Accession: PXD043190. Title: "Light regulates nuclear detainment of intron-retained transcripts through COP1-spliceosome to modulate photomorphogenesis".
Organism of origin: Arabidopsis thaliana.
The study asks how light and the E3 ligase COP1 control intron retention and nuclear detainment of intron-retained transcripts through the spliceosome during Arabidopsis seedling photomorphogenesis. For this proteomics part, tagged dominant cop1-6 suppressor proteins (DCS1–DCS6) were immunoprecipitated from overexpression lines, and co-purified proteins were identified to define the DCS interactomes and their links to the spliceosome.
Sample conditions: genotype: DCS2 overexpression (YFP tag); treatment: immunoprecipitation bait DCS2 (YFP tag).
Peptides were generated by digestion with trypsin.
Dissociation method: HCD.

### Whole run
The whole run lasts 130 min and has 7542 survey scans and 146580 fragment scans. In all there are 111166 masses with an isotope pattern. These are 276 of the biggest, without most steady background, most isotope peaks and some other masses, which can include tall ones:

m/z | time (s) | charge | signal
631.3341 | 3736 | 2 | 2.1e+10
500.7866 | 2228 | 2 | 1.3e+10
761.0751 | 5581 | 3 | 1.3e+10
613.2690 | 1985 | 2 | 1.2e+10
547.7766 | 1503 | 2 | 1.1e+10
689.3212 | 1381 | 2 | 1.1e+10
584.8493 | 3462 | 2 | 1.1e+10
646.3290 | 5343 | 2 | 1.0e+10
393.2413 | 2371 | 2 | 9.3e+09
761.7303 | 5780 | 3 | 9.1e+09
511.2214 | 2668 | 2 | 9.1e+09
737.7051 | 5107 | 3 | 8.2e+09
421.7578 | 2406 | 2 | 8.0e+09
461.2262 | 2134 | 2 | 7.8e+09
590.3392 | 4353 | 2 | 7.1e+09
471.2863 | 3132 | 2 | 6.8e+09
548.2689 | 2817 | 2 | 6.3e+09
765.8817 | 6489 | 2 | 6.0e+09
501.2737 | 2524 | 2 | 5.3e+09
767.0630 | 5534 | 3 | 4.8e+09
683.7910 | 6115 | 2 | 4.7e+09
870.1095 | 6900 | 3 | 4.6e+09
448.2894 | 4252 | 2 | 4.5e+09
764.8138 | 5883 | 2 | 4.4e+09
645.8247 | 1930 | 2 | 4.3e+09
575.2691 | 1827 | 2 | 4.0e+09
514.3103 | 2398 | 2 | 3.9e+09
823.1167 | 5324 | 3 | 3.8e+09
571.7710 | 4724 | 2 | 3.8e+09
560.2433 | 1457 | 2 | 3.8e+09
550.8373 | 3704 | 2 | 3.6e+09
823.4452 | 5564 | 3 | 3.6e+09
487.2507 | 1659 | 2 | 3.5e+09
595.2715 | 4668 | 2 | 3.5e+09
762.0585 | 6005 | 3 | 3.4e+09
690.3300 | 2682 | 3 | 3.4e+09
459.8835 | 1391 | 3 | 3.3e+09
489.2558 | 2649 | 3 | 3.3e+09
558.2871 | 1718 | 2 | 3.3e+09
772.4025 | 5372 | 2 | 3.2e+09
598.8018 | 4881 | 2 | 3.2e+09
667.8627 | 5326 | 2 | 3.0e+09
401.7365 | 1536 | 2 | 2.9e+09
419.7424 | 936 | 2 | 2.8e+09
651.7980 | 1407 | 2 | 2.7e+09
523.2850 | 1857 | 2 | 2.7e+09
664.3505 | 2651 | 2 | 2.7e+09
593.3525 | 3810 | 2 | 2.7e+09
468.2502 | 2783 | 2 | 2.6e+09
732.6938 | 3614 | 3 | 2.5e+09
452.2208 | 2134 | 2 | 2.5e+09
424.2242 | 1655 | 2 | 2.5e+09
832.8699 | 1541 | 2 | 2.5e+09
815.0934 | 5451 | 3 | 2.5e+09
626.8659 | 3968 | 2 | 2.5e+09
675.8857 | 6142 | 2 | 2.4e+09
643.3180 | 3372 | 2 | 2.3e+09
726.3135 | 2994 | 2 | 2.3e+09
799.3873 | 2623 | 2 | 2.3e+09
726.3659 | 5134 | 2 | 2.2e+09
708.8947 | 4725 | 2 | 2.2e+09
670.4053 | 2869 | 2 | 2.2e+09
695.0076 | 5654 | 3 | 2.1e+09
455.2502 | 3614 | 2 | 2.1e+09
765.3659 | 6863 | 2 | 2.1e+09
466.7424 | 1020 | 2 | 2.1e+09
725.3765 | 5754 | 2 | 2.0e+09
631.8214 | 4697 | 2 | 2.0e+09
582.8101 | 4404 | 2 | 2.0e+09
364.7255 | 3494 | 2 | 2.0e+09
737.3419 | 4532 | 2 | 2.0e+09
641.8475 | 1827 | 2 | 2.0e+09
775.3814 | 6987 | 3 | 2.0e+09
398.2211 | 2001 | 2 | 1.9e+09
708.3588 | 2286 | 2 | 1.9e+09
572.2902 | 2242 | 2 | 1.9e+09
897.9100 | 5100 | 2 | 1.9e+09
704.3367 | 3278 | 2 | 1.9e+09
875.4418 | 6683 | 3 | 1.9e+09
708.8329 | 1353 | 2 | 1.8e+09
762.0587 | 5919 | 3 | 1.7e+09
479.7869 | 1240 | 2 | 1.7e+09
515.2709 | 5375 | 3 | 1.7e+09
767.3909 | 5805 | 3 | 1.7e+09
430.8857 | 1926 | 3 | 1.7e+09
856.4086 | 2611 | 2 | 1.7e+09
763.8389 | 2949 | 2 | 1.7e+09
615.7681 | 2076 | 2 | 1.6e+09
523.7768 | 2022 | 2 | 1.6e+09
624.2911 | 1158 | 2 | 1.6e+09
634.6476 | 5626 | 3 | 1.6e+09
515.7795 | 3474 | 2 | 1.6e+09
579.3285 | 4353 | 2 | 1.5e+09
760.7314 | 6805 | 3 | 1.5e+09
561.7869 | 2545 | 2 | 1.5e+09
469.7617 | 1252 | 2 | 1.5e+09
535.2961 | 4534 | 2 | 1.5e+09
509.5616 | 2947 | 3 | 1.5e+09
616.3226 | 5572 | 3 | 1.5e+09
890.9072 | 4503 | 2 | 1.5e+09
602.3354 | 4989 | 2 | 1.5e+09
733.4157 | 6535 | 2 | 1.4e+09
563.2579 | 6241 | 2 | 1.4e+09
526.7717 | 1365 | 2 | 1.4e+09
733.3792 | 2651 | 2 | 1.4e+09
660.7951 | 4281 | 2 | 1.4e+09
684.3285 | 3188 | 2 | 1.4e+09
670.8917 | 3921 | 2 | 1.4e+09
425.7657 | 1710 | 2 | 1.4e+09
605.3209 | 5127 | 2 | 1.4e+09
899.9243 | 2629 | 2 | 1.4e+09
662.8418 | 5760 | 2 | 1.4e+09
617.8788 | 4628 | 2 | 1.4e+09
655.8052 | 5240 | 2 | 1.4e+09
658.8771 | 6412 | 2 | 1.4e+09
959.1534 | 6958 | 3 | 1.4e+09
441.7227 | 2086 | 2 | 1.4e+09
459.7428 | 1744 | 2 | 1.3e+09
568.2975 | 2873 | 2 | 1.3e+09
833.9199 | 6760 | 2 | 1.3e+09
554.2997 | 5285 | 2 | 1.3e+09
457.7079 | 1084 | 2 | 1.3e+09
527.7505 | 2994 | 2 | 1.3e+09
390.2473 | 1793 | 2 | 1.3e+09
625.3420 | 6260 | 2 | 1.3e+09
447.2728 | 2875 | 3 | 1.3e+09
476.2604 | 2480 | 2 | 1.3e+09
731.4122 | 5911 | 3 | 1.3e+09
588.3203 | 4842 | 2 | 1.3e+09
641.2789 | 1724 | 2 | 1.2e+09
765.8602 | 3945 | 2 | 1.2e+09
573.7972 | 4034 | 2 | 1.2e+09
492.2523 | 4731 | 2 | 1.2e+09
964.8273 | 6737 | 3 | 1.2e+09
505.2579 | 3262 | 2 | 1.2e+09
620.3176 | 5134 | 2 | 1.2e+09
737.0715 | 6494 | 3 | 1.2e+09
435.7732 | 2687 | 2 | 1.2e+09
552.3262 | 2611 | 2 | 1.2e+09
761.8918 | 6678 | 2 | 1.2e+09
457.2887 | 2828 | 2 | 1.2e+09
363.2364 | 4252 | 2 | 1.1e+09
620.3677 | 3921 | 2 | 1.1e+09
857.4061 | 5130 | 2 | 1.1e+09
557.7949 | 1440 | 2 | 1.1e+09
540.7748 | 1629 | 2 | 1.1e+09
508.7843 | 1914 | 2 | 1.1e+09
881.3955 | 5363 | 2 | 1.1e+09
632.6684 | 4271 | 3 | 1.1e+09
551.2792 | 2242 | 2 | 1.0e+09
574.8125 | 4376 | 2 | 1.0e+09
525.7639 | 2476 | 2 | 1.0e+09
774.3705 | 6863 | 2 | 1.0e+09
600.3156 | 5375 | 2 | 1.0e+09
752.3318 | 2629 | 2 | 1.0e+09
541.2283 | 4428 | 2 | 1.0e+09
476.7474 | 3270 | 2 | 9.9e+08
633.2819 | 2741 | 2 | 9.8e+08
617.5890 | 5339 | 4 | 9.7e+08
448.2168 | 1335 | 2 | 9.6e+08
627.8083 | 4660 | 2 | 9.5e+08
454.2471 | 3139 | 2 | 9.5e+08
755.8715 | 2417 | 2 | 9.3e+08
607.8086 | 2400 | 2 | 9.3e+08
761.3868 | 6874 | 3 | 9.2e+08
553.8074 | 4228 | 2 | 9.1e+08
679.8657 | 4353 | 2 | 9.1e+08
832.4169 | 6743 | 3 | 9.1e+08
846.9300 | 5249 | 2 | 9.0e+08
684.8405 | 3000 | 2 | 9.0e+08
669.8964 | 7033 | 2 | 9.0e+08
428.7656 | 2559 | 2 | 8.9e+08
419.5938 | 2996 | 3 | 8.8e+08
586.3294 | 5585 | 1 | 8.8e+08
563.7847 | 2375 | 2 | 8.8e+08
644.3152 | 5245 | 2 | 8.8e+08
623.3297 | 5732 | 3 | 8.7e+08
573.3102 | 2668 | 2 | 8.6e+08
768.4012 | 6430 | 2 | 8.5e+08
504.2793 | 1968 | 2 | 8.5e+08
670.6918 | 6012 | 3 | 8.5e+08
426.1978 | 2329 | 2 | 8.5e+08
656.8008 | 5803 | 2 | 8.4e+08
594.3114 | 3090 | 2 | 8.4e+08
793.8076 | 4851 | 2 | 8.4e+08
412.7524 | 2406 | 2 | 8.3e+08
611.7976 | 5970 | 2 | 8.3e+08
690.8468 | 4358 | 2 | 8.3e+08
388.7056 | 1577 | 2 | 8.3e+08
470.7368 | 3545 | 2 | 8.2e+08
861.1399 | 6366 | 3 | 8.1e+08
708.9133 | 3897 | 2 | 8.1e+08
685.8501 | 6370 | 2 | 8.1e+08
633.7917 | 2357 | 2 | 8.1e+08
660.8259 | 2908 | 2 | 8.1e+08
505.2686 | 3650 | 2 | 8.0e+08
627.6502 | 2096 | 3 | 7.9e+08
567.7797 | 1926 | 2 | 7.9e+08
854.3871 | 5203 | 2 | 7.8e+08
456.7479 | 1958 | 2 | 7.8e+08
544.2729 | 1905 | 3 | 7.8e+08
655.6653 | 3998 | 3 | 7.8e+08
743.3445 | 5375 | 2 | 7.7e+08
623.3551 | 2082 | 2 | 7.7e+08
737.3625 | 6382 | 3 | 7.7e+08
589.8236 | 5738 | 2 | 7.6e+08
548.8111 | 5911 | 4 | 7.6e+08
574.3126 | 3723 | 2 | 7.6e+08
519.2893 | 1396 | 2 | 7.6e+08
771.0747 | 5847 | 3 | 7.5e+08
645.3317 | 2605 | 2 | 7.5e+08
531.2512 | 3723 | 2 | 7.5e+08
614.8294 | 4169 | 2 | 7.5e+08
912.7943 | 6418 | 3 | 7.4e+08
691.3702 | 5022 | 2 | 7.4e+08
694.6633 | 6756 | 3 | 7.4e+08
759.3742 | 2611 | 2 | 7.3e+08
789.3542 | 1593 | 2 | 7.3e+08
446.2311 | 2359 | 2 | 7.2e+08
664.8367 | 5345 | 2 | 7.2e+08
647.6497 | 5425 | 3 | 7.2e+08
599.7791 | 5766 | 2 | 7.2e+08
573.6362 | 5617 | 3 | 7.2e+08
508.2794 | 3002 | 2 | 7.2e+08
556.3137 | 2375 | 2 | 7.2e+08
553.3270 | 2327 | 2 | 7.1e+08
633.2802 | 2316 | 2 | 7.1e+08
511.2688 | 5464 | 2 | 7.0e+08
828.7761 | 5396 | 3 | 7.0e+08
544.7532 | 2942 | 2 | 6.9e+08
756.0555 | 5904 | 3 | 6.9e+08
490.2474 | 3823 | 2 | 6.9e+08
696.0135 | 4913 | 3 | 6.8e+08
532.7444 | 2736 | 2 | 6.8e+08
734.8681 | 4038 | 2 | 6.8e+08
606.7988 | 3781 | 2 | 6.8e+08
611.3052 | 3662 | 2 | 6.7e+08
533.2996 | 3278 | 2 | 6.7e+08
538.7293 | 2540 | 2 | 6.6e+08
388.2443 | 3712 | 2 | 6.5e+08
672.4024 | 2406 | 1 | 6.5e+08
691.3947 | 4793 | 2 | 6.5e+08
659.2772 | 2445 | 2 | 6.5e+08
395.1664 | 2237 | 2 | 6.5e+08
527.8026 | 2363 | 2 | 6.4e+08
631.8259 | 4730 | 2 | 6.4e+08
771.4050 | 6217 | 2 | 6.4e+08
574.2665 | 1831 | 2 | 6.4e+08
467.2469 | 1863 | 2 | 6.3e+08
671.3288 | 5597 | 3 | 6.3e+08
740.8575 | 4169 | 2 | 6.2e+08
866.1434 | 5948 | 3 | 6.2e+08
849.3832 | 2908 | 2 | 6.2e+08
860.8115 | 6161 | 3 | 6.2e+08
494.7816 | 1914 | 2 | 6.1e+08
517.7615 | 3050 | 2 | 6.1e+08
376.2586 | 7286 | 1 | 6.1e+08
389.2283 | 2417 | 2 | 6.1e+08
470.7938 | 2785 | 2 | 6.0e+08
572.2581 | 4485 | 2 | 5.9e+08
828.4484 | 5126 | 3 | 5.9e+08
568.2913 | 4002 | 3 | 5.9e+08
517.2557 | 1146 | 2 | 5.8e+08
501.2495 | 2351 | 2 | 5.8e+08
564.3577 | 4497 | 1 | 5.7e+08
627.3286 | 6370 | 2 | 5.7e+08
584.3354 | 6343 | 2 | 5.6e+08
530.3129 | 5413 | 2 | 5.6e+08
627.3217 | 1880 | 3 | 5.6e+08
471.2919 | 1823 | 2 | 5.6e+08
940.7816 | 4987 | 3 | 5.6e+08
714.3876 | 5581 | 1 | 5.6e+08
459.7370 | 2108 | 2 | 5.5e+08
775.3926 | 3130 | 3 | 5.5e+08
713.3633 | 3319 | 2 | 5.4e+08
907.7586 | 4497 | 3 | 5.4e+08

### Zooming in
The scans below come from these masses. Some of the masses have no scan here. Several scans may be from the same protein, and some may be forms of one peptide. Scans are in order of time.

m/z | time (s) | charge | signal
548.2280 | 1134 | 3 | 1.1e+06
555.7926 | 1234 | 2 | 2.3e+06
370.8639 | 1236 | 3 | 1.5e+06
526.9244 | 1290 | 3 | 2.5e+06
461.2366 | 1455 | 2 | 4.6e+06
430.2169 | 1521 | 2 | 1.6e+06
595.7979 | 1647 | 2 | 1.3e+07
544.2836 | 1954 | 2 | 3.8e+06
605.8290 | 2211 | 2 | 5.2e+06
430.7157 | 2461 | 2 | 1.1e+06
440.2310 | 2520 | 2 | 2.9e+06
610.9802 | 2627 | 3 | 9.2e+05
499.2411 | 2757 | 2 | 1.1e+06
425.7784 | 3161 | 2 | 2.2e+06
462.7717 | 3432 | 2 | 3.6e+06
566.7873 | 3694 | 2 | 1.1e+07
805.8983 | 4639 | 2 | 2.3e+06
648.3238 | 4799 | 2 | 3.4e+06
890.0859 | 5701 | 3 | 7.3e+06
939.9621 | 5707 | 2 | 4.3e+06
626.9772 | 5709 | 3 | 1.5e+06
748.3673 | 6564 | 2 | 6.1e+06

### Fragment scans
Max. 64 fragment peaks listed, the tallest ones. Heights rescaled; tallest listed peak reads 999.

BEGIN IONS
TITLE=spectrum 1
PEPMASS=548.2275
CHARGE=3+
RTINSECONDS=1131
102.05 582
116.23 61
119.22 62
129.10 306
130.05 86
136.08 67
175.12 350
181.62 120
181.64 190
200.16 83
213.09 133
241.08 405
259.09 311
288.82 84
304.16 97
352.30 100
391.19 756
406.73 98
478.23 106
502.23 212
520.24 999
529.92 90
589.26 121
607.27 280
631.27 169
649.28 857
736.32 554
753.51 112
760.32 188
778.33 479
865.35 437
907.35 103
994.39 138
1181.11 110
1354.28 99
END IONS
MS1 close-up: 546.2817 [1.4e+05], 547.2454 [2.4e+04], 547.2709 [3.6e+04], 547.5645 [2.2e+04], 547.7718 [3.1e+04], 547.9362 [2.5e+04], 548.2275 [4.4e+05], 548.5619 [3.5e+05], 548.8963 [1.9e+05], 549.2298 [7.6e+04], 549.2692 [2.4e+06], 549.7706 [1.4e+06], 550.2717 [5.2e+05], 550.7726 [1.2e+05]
Marked peaks: 175.12 y1 +R, 304.16 y2 +E, 391.19 y3 +S, 520.24 y4 +E, 649.28 y5 +E, 778.33 y6 +E, 907.35 y7 +E, 478.23 b4, 607.27 b5 +E, 736.32 b6 +E, 865.35 b7 +E, 994.39 b8 +E, 502.23 y4-H2O, 631.27 y5-H2O, 760.32 y6-H2O, 589.26 b5-H2O, 241.08 int(EE-H2O), 259.09 int(EE), 102.05 imm(E), 136.08 imm(Y)
Proposed peptides:
1. KYGEEEEEEESER (0.99)
From: Cellulose synthase-like protein E1 (CSLE1, Q8VZK9)

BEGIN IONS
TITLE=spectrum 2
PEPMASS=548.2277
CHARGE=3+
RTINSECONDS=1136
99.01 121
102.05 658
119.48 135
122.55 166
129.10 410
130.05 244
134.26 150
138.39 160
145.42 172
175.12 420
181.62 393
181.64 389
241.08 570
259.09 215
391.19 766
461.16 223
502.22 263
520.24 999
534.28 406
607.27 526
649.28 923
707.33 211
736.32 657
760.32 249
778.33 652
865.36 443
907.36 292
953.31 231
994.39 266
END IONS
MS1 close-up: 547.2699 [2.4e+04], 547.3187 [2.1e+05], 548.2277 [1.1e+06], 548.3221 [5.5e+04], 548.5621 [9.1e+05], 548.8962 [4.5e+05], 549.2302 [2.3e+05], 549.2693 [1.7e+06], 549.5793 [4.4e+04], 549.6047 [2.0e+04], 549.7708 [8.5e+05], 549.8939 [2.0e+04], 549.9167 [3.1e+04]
The same precursor as scan 1 and at about the same time. Recurring here: scan 1's b7, b8, y1, y3, y4, y5, y6 and y7.
Marked peaks: 175.12 y1 +R, 391.19 y3 +SE, 520.24 y4 +E, 649.28 y5 +E, 778.33 y6 +E, 907.36 y7 +E, 607.27 b5, 736.32 b6 +E, 865.36 b7 +E, 994.39 b8 +E, 502.22 y4-H2O, 760.32 y6-H2O, 241.08 int(EE-H2O), 259.09 int(EE), 102.05 imm(E)
Proposed peptides:
1. KYGEEEEEEESER (0.99)
From: Cellulose synthase-like protein E1 (CSLE1, Q8VZK9)

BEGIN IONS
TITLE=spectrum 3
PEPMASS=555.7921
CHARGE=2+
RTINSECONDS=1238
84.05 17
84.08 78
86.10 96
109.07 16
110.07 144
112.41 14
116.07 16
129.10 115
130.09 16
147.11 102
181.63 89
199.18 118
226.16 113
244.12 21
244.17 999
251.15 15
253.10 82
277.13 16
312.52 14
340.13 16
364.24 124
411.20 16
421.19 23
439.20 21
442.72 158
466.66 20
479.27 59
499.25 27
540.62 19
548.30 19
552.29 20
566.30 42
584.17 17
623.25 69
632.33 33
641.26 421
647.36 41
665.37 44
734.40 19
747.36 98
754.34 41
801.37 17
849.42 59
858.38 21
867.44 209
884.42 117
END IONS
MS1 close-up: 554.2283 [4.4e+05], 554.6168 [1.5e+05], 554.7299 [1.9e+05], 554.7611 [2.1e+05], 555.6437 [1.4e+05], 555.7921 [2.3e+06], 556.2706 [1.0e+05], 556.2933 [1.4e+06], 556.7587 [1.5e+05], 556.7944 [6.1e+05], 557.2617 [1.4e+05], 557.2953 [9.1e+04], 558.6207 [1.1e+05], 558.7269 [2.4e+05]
Marked peaks: 147.11 y1 +K, 244.17 y2 +P, 632.33 y6, 747.36 y7 +D, 884.42 y8 +H, 442.72 y8^2+, 499.25 y9^2+ +I, 364.24 b3 +LIH, 479.27 b4 +D, 566.30 b5 +S, 665.37 b6 +V, 867.44 b8 +SD, 129.10 y1-H2O, 130.09 y1-NH3, 226.16 y2-H2O, 548.30 b5-H2O, 647.36 b6-H2O, 734.40 b7-H2O, 849.42 b8-H2O, 199.18 a2, 251.15 int(IH), 253.10 int(HD), 340.13 int(HDS), 439.20 int(HDSV), 84.08 imm(K-NH3), 86.10 imm(L/I), 110.07 imm(H)
Proposed peptides:
1. LIHDSVSDPK (0.99)
From: hypothetical protein (AT9943_LOCUS7923, A0A7G2EEJ6)

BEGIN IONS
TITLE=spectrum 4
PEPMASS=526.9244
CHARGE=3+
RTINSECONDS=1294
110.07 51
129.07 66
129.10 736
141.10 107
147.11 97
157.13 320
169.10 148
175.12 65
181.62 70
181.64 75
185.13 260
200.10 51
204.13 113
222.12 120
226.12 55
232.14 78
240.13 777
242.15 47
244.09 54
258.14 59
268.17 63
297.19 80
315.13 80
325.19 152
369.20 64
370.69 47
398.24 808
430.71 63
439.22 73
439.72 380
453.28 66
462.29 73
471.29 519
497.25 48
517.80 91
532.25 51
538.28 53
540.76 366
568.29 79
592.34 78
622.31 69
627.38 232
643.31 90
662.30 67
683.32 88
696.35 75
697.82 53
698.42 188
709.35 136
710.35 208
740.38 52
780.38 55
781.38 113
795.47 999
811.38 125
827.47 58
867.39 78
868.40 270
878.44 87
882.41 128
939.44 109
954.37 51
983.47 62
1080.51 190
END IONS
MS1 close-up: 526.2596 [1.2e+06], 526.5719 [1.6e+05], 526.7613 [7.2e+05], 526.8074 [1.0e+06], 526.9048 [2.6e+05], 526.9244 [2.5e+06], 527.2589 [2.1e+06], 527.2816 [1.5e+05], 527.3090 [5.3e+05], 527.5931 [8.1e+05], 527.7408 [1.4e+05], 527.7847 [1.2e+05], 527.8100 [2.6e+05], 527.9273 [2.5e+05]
Marked peaks: 175.12 y1 +R, 232.14 y2 +G, 369.20 y3 +H, 568.29 y5 +AQ, 683.32 y6 +D, 811.38 y7 +Q, 882.41 y8 +A, 983.47 y9 +T, 1080.51 y10 +P, 540.76 y10^2+, 662.30 y13^2+ +GAD, 697.82 y14^2+ +A, 185.13 b2 +LA, 532.25 y10-NH3^2+, 878.44 b10-H2O, 157.13 a2, 200.10 int(AAG), 244.09 int(GAD), 315.13 int(AQD), 110.07 imm(H)
Proposed peptides:
1. LAAGADPTAQDAQHGR (0.99)
From: E3 ubiquitin-protein ligase KEG (KEG, Q9FY48)

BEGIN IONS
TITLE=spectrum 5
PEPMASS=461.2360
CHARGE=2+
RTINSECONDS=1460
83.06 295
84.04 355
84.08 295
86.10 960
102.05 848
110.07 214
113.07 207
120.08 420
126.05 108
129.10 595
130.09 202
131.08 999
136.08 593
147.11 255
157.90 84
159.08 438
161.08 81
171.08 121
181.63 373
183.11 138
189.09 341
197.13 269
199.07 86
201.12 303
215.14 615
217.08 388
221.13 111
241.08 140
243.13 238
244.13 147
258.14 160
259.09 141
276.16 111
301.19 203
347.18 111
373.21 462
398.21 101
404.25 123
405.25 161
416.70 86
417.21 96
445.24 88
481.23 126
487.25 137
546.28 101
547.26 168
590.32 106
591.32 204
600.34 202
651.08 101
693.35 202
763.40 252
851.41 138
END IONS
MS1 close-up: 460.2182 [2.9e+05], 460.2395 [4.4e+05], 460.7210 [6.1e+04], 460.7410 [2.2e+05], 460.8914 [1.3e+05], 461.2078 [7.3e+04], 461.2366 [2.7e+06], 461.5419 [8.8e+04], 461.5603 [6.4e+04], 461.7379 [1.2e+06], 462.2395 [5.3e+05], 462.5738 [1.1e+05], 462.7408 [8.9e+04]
Marked peaks: 147.11 y1 +K, 276.16 y2 +E, 373.21 y3 +P, 487.25 y4 +N, 244.13 y4^2+, 600.34 y5 +L, 763.40 y6 +Y, 159.08 b2 +SA, 129.10 y1-H2O, 130.09 y1-NH3, 258.14 y2-H2O, 417.21 b4-H2O, 131.08 a2, 84.04 imm(E-H2O), 84.08 imm(K-NH3), 86.10 imm(L/I), 102.05 imm(E), 136.08 imm(Y)
Proposed peptides:
1. SAYLNPEK (0.95)
From: Cellulose synthase-like protein E1 (CSLE1, Q8VZK9)

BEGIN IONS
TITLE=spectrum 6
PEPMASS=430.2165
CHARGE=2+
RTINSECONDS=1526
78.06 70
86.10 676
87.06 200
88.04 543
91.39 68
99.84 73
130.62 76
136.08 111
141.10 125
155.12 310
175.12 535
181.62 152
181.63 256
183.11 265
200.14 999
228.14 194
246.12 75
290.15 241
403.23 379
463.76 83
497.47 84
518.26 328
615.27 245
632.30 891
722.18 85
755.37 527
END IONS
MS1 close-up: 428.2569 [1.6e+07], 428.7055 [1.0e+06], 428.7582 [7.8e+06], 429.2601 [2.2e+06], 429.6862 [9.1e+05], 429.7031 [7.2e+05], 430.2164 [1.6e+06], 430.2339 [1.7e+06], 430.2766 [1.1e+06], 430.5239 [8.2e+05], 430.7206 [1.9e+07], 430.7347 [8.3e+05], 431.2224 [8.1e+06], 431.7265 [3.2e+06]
Marked peaks: 175.12 y1 +R, 290.15 y2 +D, 403.23 y3 +L, 518.26 y4 +D, 632.30 y5 +N, 228.14 b2 +NL, 615.27 y5-NH3, 87.06 a1, 200.14 a2, 86.10 imm(L/I), 88.04 imm(D)
Proposed peptides:
1. NLNDLDR (0.99)
From: Endoglucanase 25 (KOR, Q38890)

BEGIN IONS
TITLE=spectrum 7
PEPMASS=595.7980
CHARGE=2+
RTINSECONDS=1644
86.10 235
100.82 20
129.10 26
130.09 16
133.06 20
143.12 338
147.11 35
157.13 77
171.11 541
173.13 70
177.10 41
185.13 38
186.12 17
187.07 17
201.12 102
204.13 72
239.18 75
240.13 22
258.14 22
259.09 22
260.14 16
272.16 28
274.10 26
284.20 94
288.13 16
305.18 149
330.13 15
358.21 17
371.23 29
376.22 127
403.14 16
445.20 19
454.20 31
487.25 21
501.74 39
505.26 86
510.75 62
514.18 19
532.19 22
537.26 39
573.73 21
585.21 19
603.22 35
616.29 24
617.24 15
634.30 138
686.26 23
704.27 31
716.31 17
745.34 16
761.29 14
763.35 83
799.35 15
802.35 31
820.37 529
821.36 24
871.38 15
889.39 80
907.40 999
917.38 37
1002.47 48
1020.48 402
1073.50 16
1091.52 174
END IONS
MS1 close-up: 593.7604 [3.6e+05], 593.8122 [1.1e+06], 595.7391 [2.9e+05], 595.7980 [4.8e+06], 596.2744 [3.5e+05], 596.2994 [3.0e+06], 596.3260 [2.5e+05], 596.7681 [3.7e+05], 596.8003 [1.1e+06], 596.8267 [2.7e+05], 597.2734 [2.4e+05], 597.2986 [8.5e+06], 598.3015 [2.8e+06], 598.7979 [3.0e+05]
Marked peaks: 147.11 y1 +K, 204.13 y2 +G, 305.18 y3 +T, 376.22 y4 +A, 505.26 y5 +E, 634.30 y6 +E, 763.35 y7 +E, 820.37 y8 +G, 907.40 y9 +S, 454.20 y9^2+, 1020.48 y10 +L, 510.75 y10^2+, 1091.52 y11 +A, 171.11 b2 +VA, 284.20 b3 +L, 371.23 b4 +S, 129.10 y1-H2O, 130.09 y1-NH3, 186.12 y2-H2O, 358.21 y4-H2O, 487.25 y5-H2O, 616.29 y6-H2O, 745.34 y7-H2O, 802.35 y8-H2O, 889.39 y9-H2O, 445.20 y9-H2O^2+, 1002.47 y10-H2O, 501.74 y10-H2O^2+, 1073.50 y11-H2O, 537.26 y11-H2O^2+, 143.12 a2, 157.13 int(AL-CO), 173.13 int(LS-CO), 185.13 int(AL), 187.07 int(GE), 201.12 int(LS), 240.13 int(LSG-H2O), 258.14 int(LSG), 259.09 int(EE), 272.16 int(ALS), 274.10 int(SGE), 330.13 int(EEA), 403.14 int(SGEE), 86.10 imm(L/I)
Proposed peptides:
1. VALSGEEEATGK (0.99)
From: Endoglucanase 25 (KOR, Q38890)

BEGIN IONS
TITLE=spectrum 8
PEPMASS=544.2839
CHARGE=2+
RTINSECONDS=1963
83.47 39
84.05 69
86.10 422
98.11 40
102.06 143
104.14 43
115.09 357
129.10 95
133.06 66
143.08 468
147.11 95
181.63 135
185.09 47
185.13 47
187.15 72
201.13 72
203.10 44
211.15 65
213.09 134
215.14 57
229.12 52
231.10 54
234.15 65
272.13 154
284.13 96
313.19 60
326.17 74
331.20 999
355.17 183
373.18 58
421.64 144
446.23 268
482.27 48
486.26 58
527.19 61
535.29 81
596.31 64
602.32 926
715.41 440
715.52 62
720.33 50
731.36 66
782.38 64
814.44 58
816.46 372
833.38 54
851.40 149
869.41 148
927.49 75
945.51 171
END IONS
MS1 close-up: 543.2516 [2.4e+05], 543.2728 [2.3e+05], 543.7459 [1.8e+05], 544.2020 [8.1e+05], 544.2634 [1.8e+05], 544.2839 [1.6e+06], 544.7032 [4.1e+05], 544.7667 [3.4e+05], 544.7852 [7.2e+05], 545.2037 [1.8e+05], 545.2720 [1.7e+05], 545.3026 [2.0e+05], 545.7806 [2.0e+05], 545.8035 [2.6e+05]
Marked peaks: 147.11 y1 +K, 234.15 y2 +S, 331.20 y3 +P, 446.23 y4 +D, 602.32 y6 +GV, 715.41 y7 +L, 816.46 y8 +T, 945.51 y9 +E, 143.08 b2 +AA, 272.13 b3 +E, 373.18 b4 +T, 486.26 b5 +L, 129.10 y1-H2O, 313.19 y3-H2O, 927.49 y9-H2O, 355.17 b4-H2O, 115.09 a2, 535.29 prec-H2O^2+, 185.09 int(PS), 187.15 int(TL-CO), 203.10 int(ET-CO), 213.09 int(DP), 215.14 int(TL), 231.10 int(ET), 84.05 imm(E-H2O), 86.10 imm(L/I), 102.06 imm(E)
Proposed peptides:
1. AAETLGVDPSK (0.99)
From: CBBY-like protein (CBBY, Q94K71)

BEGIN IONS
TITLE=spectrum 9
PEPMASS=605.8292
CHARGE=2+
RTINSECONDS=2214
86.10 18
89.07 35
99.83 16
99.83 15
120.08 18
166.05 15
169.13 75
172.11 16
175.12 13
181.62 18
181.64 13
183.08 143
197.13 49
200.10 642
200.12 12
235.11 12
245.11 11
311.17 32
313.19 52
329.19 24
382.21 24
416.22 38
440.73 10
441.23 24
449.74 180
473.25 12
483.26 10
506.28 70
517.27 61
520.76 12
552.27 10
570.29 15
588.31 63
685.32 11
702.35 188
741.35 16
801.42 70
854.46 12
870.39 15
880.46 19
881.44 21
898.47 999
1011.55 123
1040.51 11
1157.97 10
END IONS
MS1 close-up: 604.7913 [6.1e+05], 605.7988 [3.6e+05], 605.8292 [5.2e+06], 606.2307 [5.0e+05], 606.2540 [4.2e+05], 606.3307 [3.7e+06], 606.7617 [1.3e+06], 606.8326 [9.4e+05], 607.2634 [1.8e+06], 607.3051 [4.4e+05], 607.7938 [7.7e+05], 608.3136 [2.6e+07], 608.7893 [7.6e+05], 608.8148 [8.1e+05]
Marked peaks: 175.12 y1 +R, 329.19 y3 +PG, 416.22 y4 +S, 517.27 y5 +T, 588.31 y6 +A, 702.35 y7 +N, 801.42 y8 +V, 898.47 y9 +P, 449.74 y9^2+, 1011.55 y10 +I, 506.28 y10^2+, 200.10 b2 +AQ, 313.19 b3 +I, 685.32 y7-NH3, 880.46 y9-H2O, 881.44 y9-NH3, 440.73 y9-H2O^2+, 441.23 y9-NH3^2+, 183.08 b2-NH3, 172.11 a2, 169.13 int(PV-CO), 197.13 int(PV), 311.17 int(PVN), 382.21 int(PVNA), 483.26 int(PVNAT), 570.29 int(PVNATS), 86.10 imm(L/I)
Proposed peptides:
1. AQIPVNATSPGR (0.99)
From: Probable plastid-lipid-associated protein 10, chloroplastic (PAP10, Q8W4F1)

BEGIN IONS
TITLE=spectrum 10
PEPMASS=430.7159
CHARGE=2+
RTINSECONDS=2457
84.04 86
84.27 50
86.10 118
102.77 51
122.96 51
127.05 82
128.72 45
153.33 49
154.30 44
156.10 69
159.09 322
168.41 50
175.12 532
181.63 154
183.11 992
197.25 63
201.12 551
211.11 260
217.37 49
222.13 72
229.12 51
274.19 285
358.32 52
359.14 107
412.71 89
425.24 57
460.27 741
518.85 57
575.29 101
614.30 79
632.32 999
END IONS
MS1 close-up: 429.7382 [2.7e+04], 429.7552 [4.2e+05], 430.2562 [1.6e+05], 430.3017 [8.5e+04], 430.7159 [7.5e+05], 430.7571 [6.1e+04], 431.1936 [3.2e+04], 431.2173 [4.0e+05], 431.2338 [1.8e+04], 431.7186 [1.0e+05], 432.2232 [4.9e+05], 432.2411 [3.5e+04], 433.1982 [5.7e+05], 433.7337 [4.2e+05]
Marked peaks: 175.12 y1 +R, 274.19 y2 +V, 460.27 y3 +W, 575.29 y4 +D, 632.32 y5 +G, 229.12 b2 +EV, 614.30 y5-H2O, 211.11 b2-H2O, 201.12 a2, 359.14 int(GDW), 84.04 imm(E-H2O), 159.09 imm(W)
Proposed peptides:
1. EVGDWVR (0.99)
From: E3 ubiquitin-protein ligase KEG (KEG, Q9FY48)

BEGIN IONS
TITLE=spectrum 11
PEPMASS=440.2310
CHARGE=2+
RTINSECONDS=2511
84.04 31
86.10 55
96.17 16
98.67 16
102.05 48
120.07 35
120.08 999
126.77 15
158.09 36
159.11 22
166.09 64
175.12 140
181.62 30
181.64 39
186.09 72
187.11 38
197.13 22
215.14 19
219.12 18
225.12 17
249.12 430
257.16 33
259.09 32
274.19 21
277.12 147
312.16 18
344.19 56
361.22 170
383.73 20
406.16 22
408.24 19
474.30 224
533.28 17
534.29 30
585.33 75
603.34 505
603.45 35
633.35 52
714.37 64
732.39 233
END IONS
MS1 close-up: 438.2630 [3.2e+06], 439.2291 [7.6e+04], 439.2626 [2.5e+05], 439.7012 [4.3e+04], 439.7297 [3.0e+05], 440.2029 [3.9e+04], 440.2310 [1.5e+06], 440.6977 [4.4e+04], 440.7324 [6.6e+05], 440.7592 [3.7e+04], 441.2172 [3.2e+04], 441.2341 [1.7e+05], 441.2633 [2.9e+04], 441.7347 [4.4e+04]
Marked peaks: 175.12 y1 +R, 274.19 y2 +V, 361.22 y3 +S, 474.30 y4 +I, 603.34 y5 +E, 732.39 y6 +E, 277.12 b2 +FE, 406.16 b3 +E, 158.09 y1-NH3, 257.16 y2-NH3, 344.19 y3-NH3, 585.33 y5-H2O, 714.37 y6-H2O, 249.12 a2, 159.11 int(SV-CO), 187.11 int(SV), 259.09 int(EE), 84.04 imm(E-H2O), 86.10 imm(L/I), 102.05 imm(E), 120.08 imm(F)
Proposed peptides:
1. FEEISVR (0.99)
From: Probable plastid-lipid-associated protein 10, chloroplastic (PAP10, Q8W4F1)

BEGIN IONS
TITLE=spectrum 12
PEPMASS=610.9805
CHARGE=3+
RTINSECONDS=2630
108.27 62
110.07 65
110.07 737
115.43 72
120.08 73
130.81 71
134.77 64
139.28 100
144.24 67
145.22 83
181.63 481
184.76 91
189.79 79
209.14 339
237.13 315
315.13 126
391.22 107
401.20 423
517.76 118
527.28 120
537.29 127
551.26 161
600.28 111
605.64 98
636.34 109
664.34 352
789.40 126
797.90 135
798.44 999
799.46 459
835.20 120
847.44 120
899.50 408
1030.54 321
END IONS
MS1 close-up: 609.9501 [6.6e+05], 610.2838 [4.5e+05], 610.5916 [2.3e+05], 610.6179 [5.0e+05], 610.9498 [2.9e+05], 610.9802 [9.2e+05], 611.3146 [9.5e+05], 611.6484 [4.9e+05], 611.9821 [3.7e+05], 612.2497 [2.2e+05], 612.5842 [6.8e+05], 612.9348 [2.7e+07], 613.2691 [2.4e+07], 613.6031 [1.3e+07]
Marked peaks: 798.44 y7, 899.50 y8 +T, 1030.54 y9 +M, 797.90 y14^2+, 847.44 y15^2+ +V, 237.13 b2 +HV, 551.26 b5 +GQE, 664.34 b6 +I, 401.20 b7^2+ +H, 789.40 y14-NH3^2+, 110.07 b2-H2O^2+, 600.28 b11-H2O^2+, 209.14 a2, 636.34 a6, 315.13 int(GQE), 110.07 imm(H)
Proposed peptides:
1. HVGQEIHMTPSITQPR (0.90)
From: E3 ubiquitin-protein ligase KEG (KEG, Q9FY48)

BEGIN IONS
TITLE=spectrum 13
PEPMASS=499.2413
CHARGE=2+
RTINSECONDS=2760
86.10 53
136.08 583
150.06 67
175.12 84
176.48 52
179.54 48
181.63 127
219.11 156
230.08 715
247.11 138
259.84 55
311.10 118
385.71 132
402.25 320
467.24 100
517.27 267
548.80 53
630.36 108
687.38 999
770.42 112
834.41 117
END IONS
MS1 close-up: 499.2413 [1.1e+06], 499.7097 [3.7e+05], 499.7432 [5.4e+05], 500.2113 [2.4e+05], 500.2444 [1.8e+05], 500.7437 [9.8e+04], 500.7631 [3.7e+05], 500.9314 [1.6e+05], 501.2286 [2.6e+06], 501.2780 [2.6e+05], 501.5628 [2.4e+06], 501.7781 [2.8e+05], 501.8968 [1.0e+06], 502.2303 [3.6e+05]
Marked peaks: 175.12 y1 +R, 402.25 y4 +GLG, 517.27 y5 +D, 630.36 y6 +I, 687.38 y7 +G, 834.41 y8 +M(ox), 311.10 b2 +YM(ox), 770.42 y8-CH4SO, 247.11 b2-CH4SO, 467.24 prec-CH4SO^2+, 86.10 imm(L/I), 136.08 imm(Y)
Proposed peptides:
1. YM(ox)GIDGLGR (0.99)
From: AP-4 complex subunit epsilon (At1g31730, Q8L7A9)

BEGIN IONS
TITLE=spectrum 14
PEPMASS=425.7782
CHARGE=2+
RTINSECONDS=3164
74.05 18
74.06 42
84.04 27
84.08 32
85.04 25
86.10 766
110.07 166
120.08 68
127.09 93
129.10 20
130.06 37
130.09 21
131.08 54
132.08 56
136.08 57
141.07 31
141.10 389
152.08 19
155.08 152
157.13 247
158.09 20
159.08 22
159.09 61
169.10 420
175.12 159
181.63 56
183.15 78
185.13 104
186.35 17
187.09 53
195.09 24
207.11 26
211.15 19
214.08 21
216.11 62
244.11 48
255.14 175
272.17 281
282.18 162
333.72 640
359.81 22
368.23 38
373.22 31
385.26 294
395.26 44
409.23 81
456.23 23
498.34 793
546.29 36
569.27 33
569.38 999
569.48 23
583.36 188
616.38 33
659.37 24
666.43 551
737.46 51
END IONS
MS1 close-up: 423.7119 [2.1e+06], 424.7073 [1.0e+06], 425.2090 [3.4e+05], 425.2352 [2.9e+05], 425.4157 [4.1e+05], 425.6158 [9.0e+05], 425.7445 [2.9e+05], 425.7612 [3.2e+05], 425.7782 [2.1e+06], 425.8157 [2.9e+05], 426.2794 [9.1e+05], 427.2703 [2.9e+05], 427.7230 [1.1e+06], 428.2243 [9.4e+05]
Marked peaks: 175.12 y1 +R, 272.17 y2 +P, 385.26 y3 +L, 498.34 y4 +I, 569.38 y5 +A, 666.43 y6 +P, 333.72 y6^2+, 737.46 y7 +A, 185.13 b2 +IA, 282.18 b3 +P, 158.09 y1-NH3, 255.14 y2-NH3, 368.23 y3-NH3, 157.13 a2, 141.10 int(AP-CO), 169.10 int(AP), 183.15 int(LP-CO), 211.15 int(LP), 395.26 int(PAIL), 86.10 imm(L/I)
Proposed peptides:
1. IAPAILPR (0.99)
From: Probable plastid-lipid-associated protein 10, chloroplastic (PAP10, Q8W4F1)

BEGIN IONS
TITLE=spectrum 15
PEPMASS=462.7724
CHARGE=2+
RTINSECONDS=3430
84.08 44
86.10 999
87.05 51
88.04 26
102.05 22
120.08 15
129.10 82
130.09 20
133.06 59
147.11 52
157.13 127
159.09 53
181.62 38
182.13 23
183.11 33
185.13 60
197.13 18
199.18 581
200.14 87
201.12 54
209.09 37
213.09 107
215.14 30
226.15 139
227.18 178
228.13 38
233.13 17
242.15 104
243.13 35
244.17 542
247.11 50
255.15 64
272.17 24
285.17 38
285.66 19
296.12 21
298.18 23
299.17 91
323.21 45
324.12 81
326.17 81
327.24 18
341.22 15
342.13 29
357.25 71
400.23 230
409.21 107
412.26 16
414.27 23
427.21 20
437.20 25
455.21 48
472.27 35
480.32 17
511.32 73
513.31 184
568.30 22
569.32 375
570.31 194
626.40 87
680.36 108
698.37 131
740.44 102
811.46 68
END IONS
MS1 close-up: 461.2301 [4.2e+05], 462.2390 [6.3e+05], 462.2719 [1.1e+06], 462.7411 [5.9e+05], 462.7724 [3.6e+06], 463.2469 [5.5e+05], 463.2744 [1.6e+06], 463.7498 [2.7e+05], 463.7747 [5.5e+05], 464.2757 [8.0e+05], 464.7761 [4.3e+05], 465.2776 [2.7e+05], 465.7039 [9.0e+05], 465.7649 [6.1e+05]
Marked peaks: 147.11 y1 +K, 244.17 y2 +P, 357.25 y3 +I, 569.32 y5 +PD, 285.17 y5^2+, 698.37 y6 +E, 811.46 y7 +L, 227.18 b2 +LL, 568.30 b5 +EPD, 129.10 y1-H2O, 130.09 y1-NH3, 226.15 y2-H2O, 680.36 y6-H2O, 199.18 a2, 213.09 int(PD), 215.14 int(LE-CO), 243.13 int(LE), 324.12 int(EPD-H2O), 326.17 int(PDI), 342.13 int(EPD), 455.21 int(LEPD), 84.08 imm(K-NH3), 86.10 imm(L/I), 88.04 imm(D), 102.05 imm(E)
Proposed peptides:
1. LLEPDIPK (0.99)
From: AP-4 complex subunit epsilon (At1g31730, Q8L7A9)

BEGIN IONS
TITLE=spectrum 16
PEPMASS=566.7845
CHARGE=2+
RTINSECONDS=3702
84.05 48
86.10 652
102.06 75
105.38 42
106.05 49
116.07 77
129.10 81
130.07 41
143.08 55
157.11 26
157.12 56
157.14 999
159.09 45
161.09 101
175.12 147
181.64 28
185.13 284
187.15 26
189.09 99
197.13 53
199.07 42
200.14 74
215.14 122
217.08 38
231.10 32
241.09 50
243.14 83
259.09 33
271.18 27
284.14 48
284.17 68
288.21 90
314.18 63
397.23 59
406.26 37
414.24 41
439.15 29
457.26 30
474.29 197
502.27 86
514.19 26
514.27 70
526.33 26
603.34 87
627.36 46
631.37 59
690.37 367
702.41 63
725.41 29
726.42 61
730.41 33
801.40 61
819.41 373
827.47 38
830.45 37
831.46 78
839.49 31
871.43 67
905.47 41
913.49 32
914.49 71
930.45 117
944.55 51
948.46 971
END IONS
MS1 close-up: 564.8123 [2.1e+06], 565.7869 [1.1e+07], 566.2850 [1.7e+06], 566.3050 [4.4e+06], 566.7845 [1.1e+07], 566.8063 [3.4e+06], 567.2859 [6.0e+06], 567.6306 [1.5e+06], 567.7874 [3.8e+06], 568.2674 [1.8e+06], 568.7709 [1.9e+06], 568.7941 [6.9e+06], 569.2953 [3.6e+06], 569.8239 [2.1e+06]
Marked peaks: 175.12 y1 +R, 288.21 y2 +L, 474.29 y3 +W, 603.34 y4 +E, 690.37 y5 +S, 819.41 y6 +E, 948.46 y7 +E, 185.13 b2 +AI, 314.18 b3 +E, 157.11 y1-H2O, 271.18 y2-NH3, 457.26 y3-NH3, 801.40 y6-H2O, 930.45 y7-H2O, 157.14 a2, 189.09 int(ES-CO), 199.07 int(ES-H2O), 215.14 int(IE-CO), 217.08 int(ES), 243.14 int(IE), 84.05 imm(E-H2O), 86.10 imm(L/I), 102.06 imm(E), 159.09 imm(W)
Proposed peptides:
1. AIEESEWLR (0.99)
From: hypothetical protein (AT9943_LOCUS14711, A0A7G2EX33)

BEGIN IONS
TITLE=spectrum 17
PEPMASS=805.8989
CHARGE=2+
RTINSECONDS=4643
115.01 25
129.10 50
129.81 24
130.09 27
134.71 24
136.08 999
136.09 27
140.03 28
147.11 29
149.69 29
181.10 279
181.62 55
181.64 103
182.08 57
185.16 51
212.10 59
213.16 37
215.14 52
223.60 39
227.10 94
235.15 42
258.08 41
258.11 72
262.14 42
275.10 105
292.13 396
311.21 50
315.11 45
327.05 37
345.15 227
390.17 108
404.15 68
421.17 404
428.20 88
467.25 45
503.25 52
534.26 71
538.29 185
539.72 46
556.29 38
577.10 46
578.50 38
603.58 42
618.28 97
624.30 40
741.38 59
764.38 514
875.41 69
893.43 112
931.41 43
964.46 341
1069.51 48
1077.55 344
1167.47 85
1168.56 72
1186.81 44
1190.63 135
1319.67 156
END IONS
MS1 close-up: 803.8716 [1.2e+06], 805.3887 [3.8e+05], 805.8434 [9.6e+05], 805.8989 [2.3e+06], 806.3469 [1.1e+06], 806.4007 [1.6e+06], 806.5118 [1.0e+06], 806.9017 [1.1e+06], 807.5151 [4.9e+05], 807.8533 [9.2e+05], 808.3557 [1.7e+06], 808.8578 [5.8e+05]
Marked peaks: 147.11 y1 +K, 262.14 y2 +D, 538.29 y4 +YL, 764.38 y6 +PE, 893.43 y7 +E, 964.46 y8 +A, 1077.55 y9 +I, 1190.63 y10 +I, 1319.67 y11 +E, 292.13 b2 +YQ, 421.17 b3 +E, 534.26 b4 +I, 129.10 y1-H2O, 130.09 y1-NH3, 875.41 y7-H2O, 275.10 b2-NH3, 404.15 b3-NH3, 227.10 int(EP), 258.11 int(QE), 390.17 int(PEY), 618.28 int(PEYLD), 136.08 imm(Y)
Proposed peptides:
1. YQEIIAEPEYLDK (0.99)
From: Tryptophan--tRNA ligase, chloroplastic/mitochondrial (OVA4, Q8RXE9)

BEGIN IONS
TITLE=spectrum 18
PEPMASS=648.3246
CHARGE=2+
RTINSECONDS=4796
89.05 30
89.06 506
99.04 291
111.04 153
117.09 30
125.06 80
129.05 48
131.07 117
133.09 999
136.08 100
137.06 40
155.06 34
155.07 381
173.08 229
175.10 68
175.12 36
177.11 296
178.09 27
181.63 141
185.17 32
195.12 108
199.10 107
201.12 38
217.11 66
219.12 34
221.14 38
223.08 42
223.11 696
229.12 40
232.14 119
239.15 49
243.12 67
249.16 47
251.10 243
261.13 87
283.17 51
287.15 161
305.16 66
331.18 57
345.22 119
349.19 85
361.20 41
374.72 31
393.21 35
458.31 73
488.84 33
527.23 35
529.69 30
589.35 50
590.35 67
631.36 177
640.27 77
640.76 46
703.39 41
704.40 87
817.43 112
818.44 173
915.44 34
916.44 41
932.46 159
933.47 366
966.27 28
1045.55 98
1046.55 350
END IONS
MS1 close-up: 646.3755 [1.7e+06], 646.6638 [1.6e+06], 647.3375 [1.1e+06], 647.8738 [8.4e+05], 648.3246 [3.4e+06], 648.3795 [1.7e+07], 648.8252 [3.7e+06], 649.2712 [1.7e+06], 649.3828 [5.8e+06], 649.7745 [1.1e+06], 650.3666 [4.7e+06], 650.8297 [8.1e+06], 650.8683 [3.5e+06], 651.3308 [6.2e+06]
Marked peaks: 175.12 y1 +R, 232.14 y2 +G, 345.22 y3 +L, 458.31 y4 +L, 589.35 y5 +M, 703.39 y6 +N, 817.43 y7 +N, 932.46 y8 +D, 1045.55 y9 +L, 251.10 b2 +SY, 223.11 a2, 136.08 imm(Y)
Proposed peptides:
1. SYLDNNMLLGR (0.99)
From: Probable plastid-lipid-associated protein 10, chloroplastic (PAP10, Q8W4F1)

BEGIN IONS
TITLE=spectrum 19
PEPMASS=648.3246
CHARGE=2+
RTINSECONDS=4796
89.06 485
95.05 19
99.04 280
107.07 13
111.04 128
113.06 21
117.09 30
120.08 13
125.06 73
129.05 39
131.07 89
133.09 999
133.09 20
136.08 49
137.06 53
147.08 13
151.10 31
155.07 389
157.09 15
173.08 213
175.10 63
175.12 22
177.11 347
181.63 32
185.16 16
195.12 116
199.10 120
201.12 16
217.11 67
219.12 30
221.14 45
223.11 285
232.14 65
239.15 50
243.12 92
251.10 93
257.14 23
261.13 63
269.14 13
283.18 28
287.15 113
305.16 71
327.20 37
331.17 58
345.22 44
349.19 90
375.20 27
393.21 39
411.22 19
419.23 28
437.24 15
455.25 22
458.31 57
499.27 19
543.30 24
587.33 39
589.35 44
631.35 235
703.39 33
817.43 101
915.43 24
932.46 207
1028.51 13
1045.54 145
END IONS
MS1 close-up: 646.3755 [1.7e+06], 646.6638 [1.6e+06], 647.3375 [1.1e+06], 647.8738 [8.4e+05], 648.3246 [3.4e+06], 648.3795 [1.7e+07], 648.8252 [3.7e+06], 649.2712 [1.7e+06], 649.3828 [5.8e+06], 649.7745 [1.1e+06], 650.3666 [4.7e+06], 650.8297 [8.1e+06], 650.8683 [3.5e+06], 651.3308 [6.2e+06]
The same precursor as scan 18 and at about the same time. The peaks in common include that scan's y2, y3, y4, y5, y6, y7, y8 and y9.
Marked peaks: 175.12 y1 +R, 232.14 y2 +G, 345.22 y3 +L, 458.31 y4 +L, 589.35 y5 +M, 703.39 y6 +N, 817.43 y7 +N, 932.46 y8 +D, 1045.54 y9 +L, 251.10 b2 +SY, 915.43 y8-NH3, 1028.51 y9-NH3, 223.11 a2, 136.08 imm(Y)
Proposed peptides:
1. SYLDNNMLLGR (0.99)
From: Probable plastid-lipid-associated protein 10, chloroplastic (PAP10, Q8W4F1)

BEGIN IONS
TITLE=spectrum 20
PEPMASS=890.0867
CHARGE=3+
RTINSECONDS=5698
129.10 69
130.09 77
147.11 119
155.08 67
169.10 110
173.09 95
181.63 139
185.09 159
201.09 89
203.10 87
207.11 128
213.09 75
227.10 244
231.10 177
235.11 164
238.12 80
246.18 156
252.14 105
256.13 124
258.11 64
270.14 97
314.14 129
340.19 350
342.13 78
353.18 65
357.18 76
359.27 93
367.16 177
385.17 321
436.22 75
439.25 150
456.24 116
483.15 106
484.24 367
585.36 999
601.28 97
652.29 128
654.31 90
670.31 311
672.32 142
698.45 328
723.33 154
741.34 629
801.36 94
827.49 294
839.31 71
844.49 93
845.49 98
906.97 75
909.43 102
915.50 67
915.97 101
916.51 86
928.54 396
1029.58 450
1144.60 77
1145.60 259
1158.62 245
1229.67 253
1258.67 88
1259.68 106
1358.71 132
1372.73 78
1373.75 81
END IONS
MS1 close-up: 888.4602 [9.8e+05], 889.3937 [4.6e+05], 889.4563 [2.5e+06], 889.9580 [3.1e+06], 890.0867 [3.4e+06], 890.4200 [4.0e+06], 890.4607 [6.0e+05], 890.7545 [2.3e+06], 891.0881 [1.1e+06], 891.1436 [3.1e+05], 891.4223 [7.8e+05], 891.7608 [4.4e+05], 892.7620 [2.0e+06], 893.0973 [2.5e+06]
Marked peaks: none made
Proposed peptides: no peptide assigned

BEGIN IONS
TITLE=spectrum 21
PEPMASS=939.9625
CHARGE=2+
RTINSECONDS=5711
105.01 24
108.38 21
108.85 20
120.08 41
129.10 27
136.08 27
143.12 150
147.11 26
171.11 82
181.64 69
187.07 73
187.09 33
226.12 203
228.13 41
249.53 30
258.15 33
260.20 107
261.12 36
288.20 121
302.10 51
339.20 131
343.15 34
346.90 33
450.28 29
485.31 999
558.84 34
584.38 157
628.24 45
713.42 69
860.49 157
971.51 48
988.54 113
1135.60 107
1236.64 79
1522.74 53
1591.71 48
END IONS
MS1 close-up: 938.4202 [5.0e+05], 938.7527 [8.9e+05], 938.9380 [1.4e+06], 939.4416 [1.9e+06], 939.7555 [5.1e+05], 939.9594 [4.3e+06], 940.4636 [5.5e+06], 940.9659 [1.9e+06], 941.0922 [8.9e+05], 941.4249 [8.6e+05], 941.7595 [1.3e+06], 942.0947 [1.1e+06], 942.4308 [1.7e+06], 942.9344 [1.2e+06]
Marked peaks: 147.11 y1 +K, 260.20 y2 +I, 485.31 y4 +PQ, 584.38 y5 +V, 713.42 y6 +E, 860.49 y7 +F, 988.54 y8 +Q, 1135.60 y9 +F, 1236.64 y10 +T, 1522.74 y13 +DGN, 171.11 b2 +AV, 228.13 b3 +G, 129.10 y1-H2O, 971.51 y8-NH3, 143.12 a2, 187.07 int(GE), 226.12 int(PQ), 302.10 int(GED), 339.20 int(PQI), 120.08 imm(F)
Proposed peptides:
1. AVGEDGNTFQFEVPQIK (0.99)
From: Selenium-binding protein 1 (SBP1, O23264)

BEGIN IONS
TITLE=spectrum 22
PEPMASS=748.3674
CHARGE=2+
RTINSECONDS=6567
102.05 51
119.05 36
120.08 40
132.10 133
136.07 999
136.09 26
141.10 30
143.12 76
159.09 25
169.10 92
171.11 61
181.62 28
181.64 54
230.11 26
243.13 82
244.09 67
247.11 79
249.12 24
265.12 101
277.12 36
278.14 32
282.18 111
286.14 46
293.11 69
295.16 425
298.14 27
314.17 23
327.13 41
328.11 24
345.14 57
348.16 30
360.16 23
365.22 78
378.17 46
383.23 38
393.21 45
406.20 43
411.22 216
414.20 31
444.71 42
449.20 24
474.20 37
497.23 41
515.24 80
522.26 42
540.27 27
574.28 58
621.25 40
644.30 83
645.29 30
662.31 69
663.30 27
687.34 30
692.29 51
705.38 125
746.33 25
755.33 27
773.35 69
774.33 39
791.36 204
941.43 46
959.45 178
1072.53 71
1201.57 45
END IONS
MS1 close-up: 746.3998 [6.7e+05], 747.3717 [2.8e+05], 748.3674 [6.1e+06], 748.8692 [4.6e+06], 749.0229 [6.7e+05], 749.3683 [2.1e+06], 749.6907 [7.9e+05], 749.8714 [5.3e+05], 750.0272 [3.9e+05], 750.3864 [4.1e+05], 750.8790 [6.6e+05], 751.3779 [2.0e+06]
Marked peaks: 132.10 y1 +L, 295.16 y2 +Y, 705.38 y6, 171.11 b2 +AV, 286.14 b3 +D, 414.20 b4 +Q, 515.24 b5 +T, 662.31 b6 +F, 791.36 b7 +E, 959.45 b9 +PA, 1072.53 b10 +I, 1201.57 b11 +E, 406.20 y3-H2O, 497.23 b5-H2O, 644.30 b6-H2O, 645.29 b6-NH3, 773.35 b7-H2O, 774.33 b7-NH3, 941.43 b9-H2O, 143.12 a2, 141.10 int(PA-CO), 169.10 int(PA), 230.11 int(QT), 243.13 int(IE), 244.09 int(DQ), 249.12 int(TF), 265.12 int(EY-CO), 277.12 int(FE), 282.18 int(PAI), 293.11 int(EY), 298.14 int(EPA), 314.17 int(AIE), 327.13 int(DQT-H2O), 345.14 int(DQT), 360.16 int(TFE-H2O), 378.17 int(TFE), 411.22 int(EPAI), 574.28 int(PAIEY), 102.05 imm(E), 120.08 imm(F), 136.07 imm(Y)
Proposed peptides:
1. AVDQTFEPAIEYL (0.99)
From: hypothetical protein (AT9943_LOCUS7923, A0A7G2EEJ6)

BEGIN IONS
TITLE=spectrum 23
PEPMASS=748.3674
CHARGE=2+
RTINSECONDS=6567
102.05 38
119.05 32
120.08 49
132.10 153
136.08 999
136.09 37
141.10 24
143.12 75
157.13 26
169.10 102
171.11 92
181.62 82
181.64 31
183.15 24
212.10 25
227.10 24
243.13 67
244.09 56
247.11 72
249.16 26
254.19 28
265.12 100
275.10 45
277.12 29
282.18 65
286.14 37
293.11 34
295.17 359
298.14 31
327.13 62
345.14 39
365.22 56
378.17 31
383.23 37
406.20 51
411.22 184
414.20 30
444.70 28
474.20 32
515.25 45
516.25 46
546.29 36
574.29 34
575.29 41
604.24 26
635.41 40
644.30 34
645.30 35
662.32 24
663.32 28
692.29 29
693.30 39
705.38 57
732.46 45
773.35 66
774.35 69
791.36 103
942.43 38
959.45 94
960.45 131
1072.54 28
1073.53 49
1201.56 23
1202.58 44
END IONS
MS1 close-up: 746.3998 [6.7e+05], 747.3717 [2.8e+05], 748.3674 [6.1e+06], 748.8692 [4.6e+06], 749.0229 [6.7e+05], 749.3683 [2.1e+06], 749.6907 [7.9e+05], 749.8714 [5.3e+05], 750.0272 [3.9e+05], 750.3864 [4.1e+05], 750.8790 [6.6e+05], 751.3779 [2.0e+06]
Same precursor as scan 22 and at about the same time. Shared peaks include that scan's b6, b7, b9, b10, b11, y1, y2 and y6.
Marked peaks: 132.10 y1 +L, 295.17 y2 +Y, 705.38 y6, 171.11 b2 +AV, 286.14 b3 +D, 414.20 b4 +Q, 515.25 b5 +T, 662.32 b6 +F, 791.36 b7 +E, 959.45 b9 +PA, 1072.54 b10 +I, 1201.56 b11 +E, 406.20 y3-H2O, 644.30 b6-H2O, 773.35 b7-H2O, 942.43 b9-NH3, 143.12 a2, 141.10 int(PA-CO), 169.10 int(PA), 227.10 int(EP), 243.13 int(IE), 244.09 int(DQ), 265.12 int(EY-CO), 275.10 int(EY-H2O), 277.12 int(FE), 282.18 int(PAI), 293.11 int(EY), 298.14 int(EPA), 327.13 int(DQT-H2O), 345.14 int(DQT), 378.17 int(TFE), 411.22 int(EPAI), 574.29 int(PAIEY), 102.05 imm(E), 120.08 imm(F), 136.08 imm(Y)
Proposed peptides:
1. AVDQTFEPAIEYL (0.99)
From: hypothetical protein (AT9943_LOCUS7923, A0A7G2EEJ6)

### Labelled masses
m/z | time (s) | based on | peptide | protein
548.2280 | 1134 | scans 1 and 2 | KYGEEEEEEESER | CSLE1
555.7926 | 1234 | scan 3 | LIHDSVSDPK | hypothetical protein (A0A7G2EEJ6)
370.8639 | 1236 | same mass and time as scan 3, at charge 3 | LIHDSVSDPK | hypothetical protein (A0A7G2EEJ6)
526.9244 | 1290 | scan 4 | LAAGADPTAQDAQHGR | KEG
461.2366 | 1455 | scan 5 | SAYLNPEK | CSLE1
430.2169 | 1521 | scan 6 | NLNDLDR | KOR
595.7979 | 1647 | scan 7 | VALSGEEEATGK | KOR
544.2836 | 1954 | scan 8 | AAETLGVDPSK | CBBY
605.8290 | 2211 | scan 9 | AQIPVNATSPGR | PAP10
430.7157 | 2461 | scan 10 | EVGDWVR | KEG
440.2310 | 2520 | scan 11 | FEEISVR | PAP10
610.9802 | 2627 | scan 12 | HVGQEIHMTPSITQPR | KEG
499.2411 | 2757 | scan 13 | YM(ox)GIDGLGR | At1g31730
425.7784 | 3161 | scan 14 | IAPAILPR | PAP10
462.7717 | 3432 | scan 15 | LLEPDIPK | At1g31730
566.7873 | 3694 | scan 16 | AIEESEWLR | hypothetical protein (A0A7G2EX33)
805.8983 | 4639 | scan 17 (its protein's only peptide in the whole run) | YQEIIAEPEYLDK | OVA4 (rests on one peptide)
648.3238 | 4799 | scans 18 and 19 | SYLDNNMLLGR | PAP10
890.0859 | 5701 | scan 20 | unlabelled | -
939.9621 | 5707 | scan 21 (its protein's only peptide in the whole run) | AVGEDGNTFQFEVPQIK | SBP1 (rests on one peptide)
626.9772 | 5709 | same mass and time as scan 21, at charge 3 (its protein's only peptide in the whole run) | AVGEDGNTFQFEVPQIK | SBP1 (rests on one peptide)
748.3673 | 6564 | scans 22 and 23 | AVDQTFEPAIEYL | hypothetical protein (A0A7G2EEJ6)

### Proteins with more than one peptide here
- Scans 1, 2 and 5: 2 peptides of Cellulose synthase-like protein E1 (CSLE1, Q8VZK9). These scans cover residues 393-405 and 457-464 of its 729 residues.
- Scans 3, 22 and 23: 2 peptides of hypothetical protein (AT9943_LOCUS7923, A0A7G2EEJ6). These scans cover residues 930-939 and 968-980 of its 985 residues.
- Scans 4, 10 and 12: 3 peptides of E3 ubiquitin-protein ligase KEG (KEG, Q9FY48). These scans cover residues 712-727, 1180-1195 and 1243-1249 of its 1625 residues.
- Scans 6 and 7: 2 peptides of Endoglucanase 25 (KOR, Q38890). These scans cover residues 27-33 and 584-595 of its 621 residues.
- Scans 9, 11, 14, 18 and 19: 4 peptides of Probable plastid-lipid-associated protein 10, chloroplastic (PAP10, Q8W4F1). These scans cover residues 194-200, 212-219, 235-246 and 256-266 of its 284 residues.
- Scans 13 and 15: 2 peptides of AP-4 complex subunit epsilon (At1g31730, Q8L7A9). These scans cover residues 56-63 and 343-351 of its 938 residues.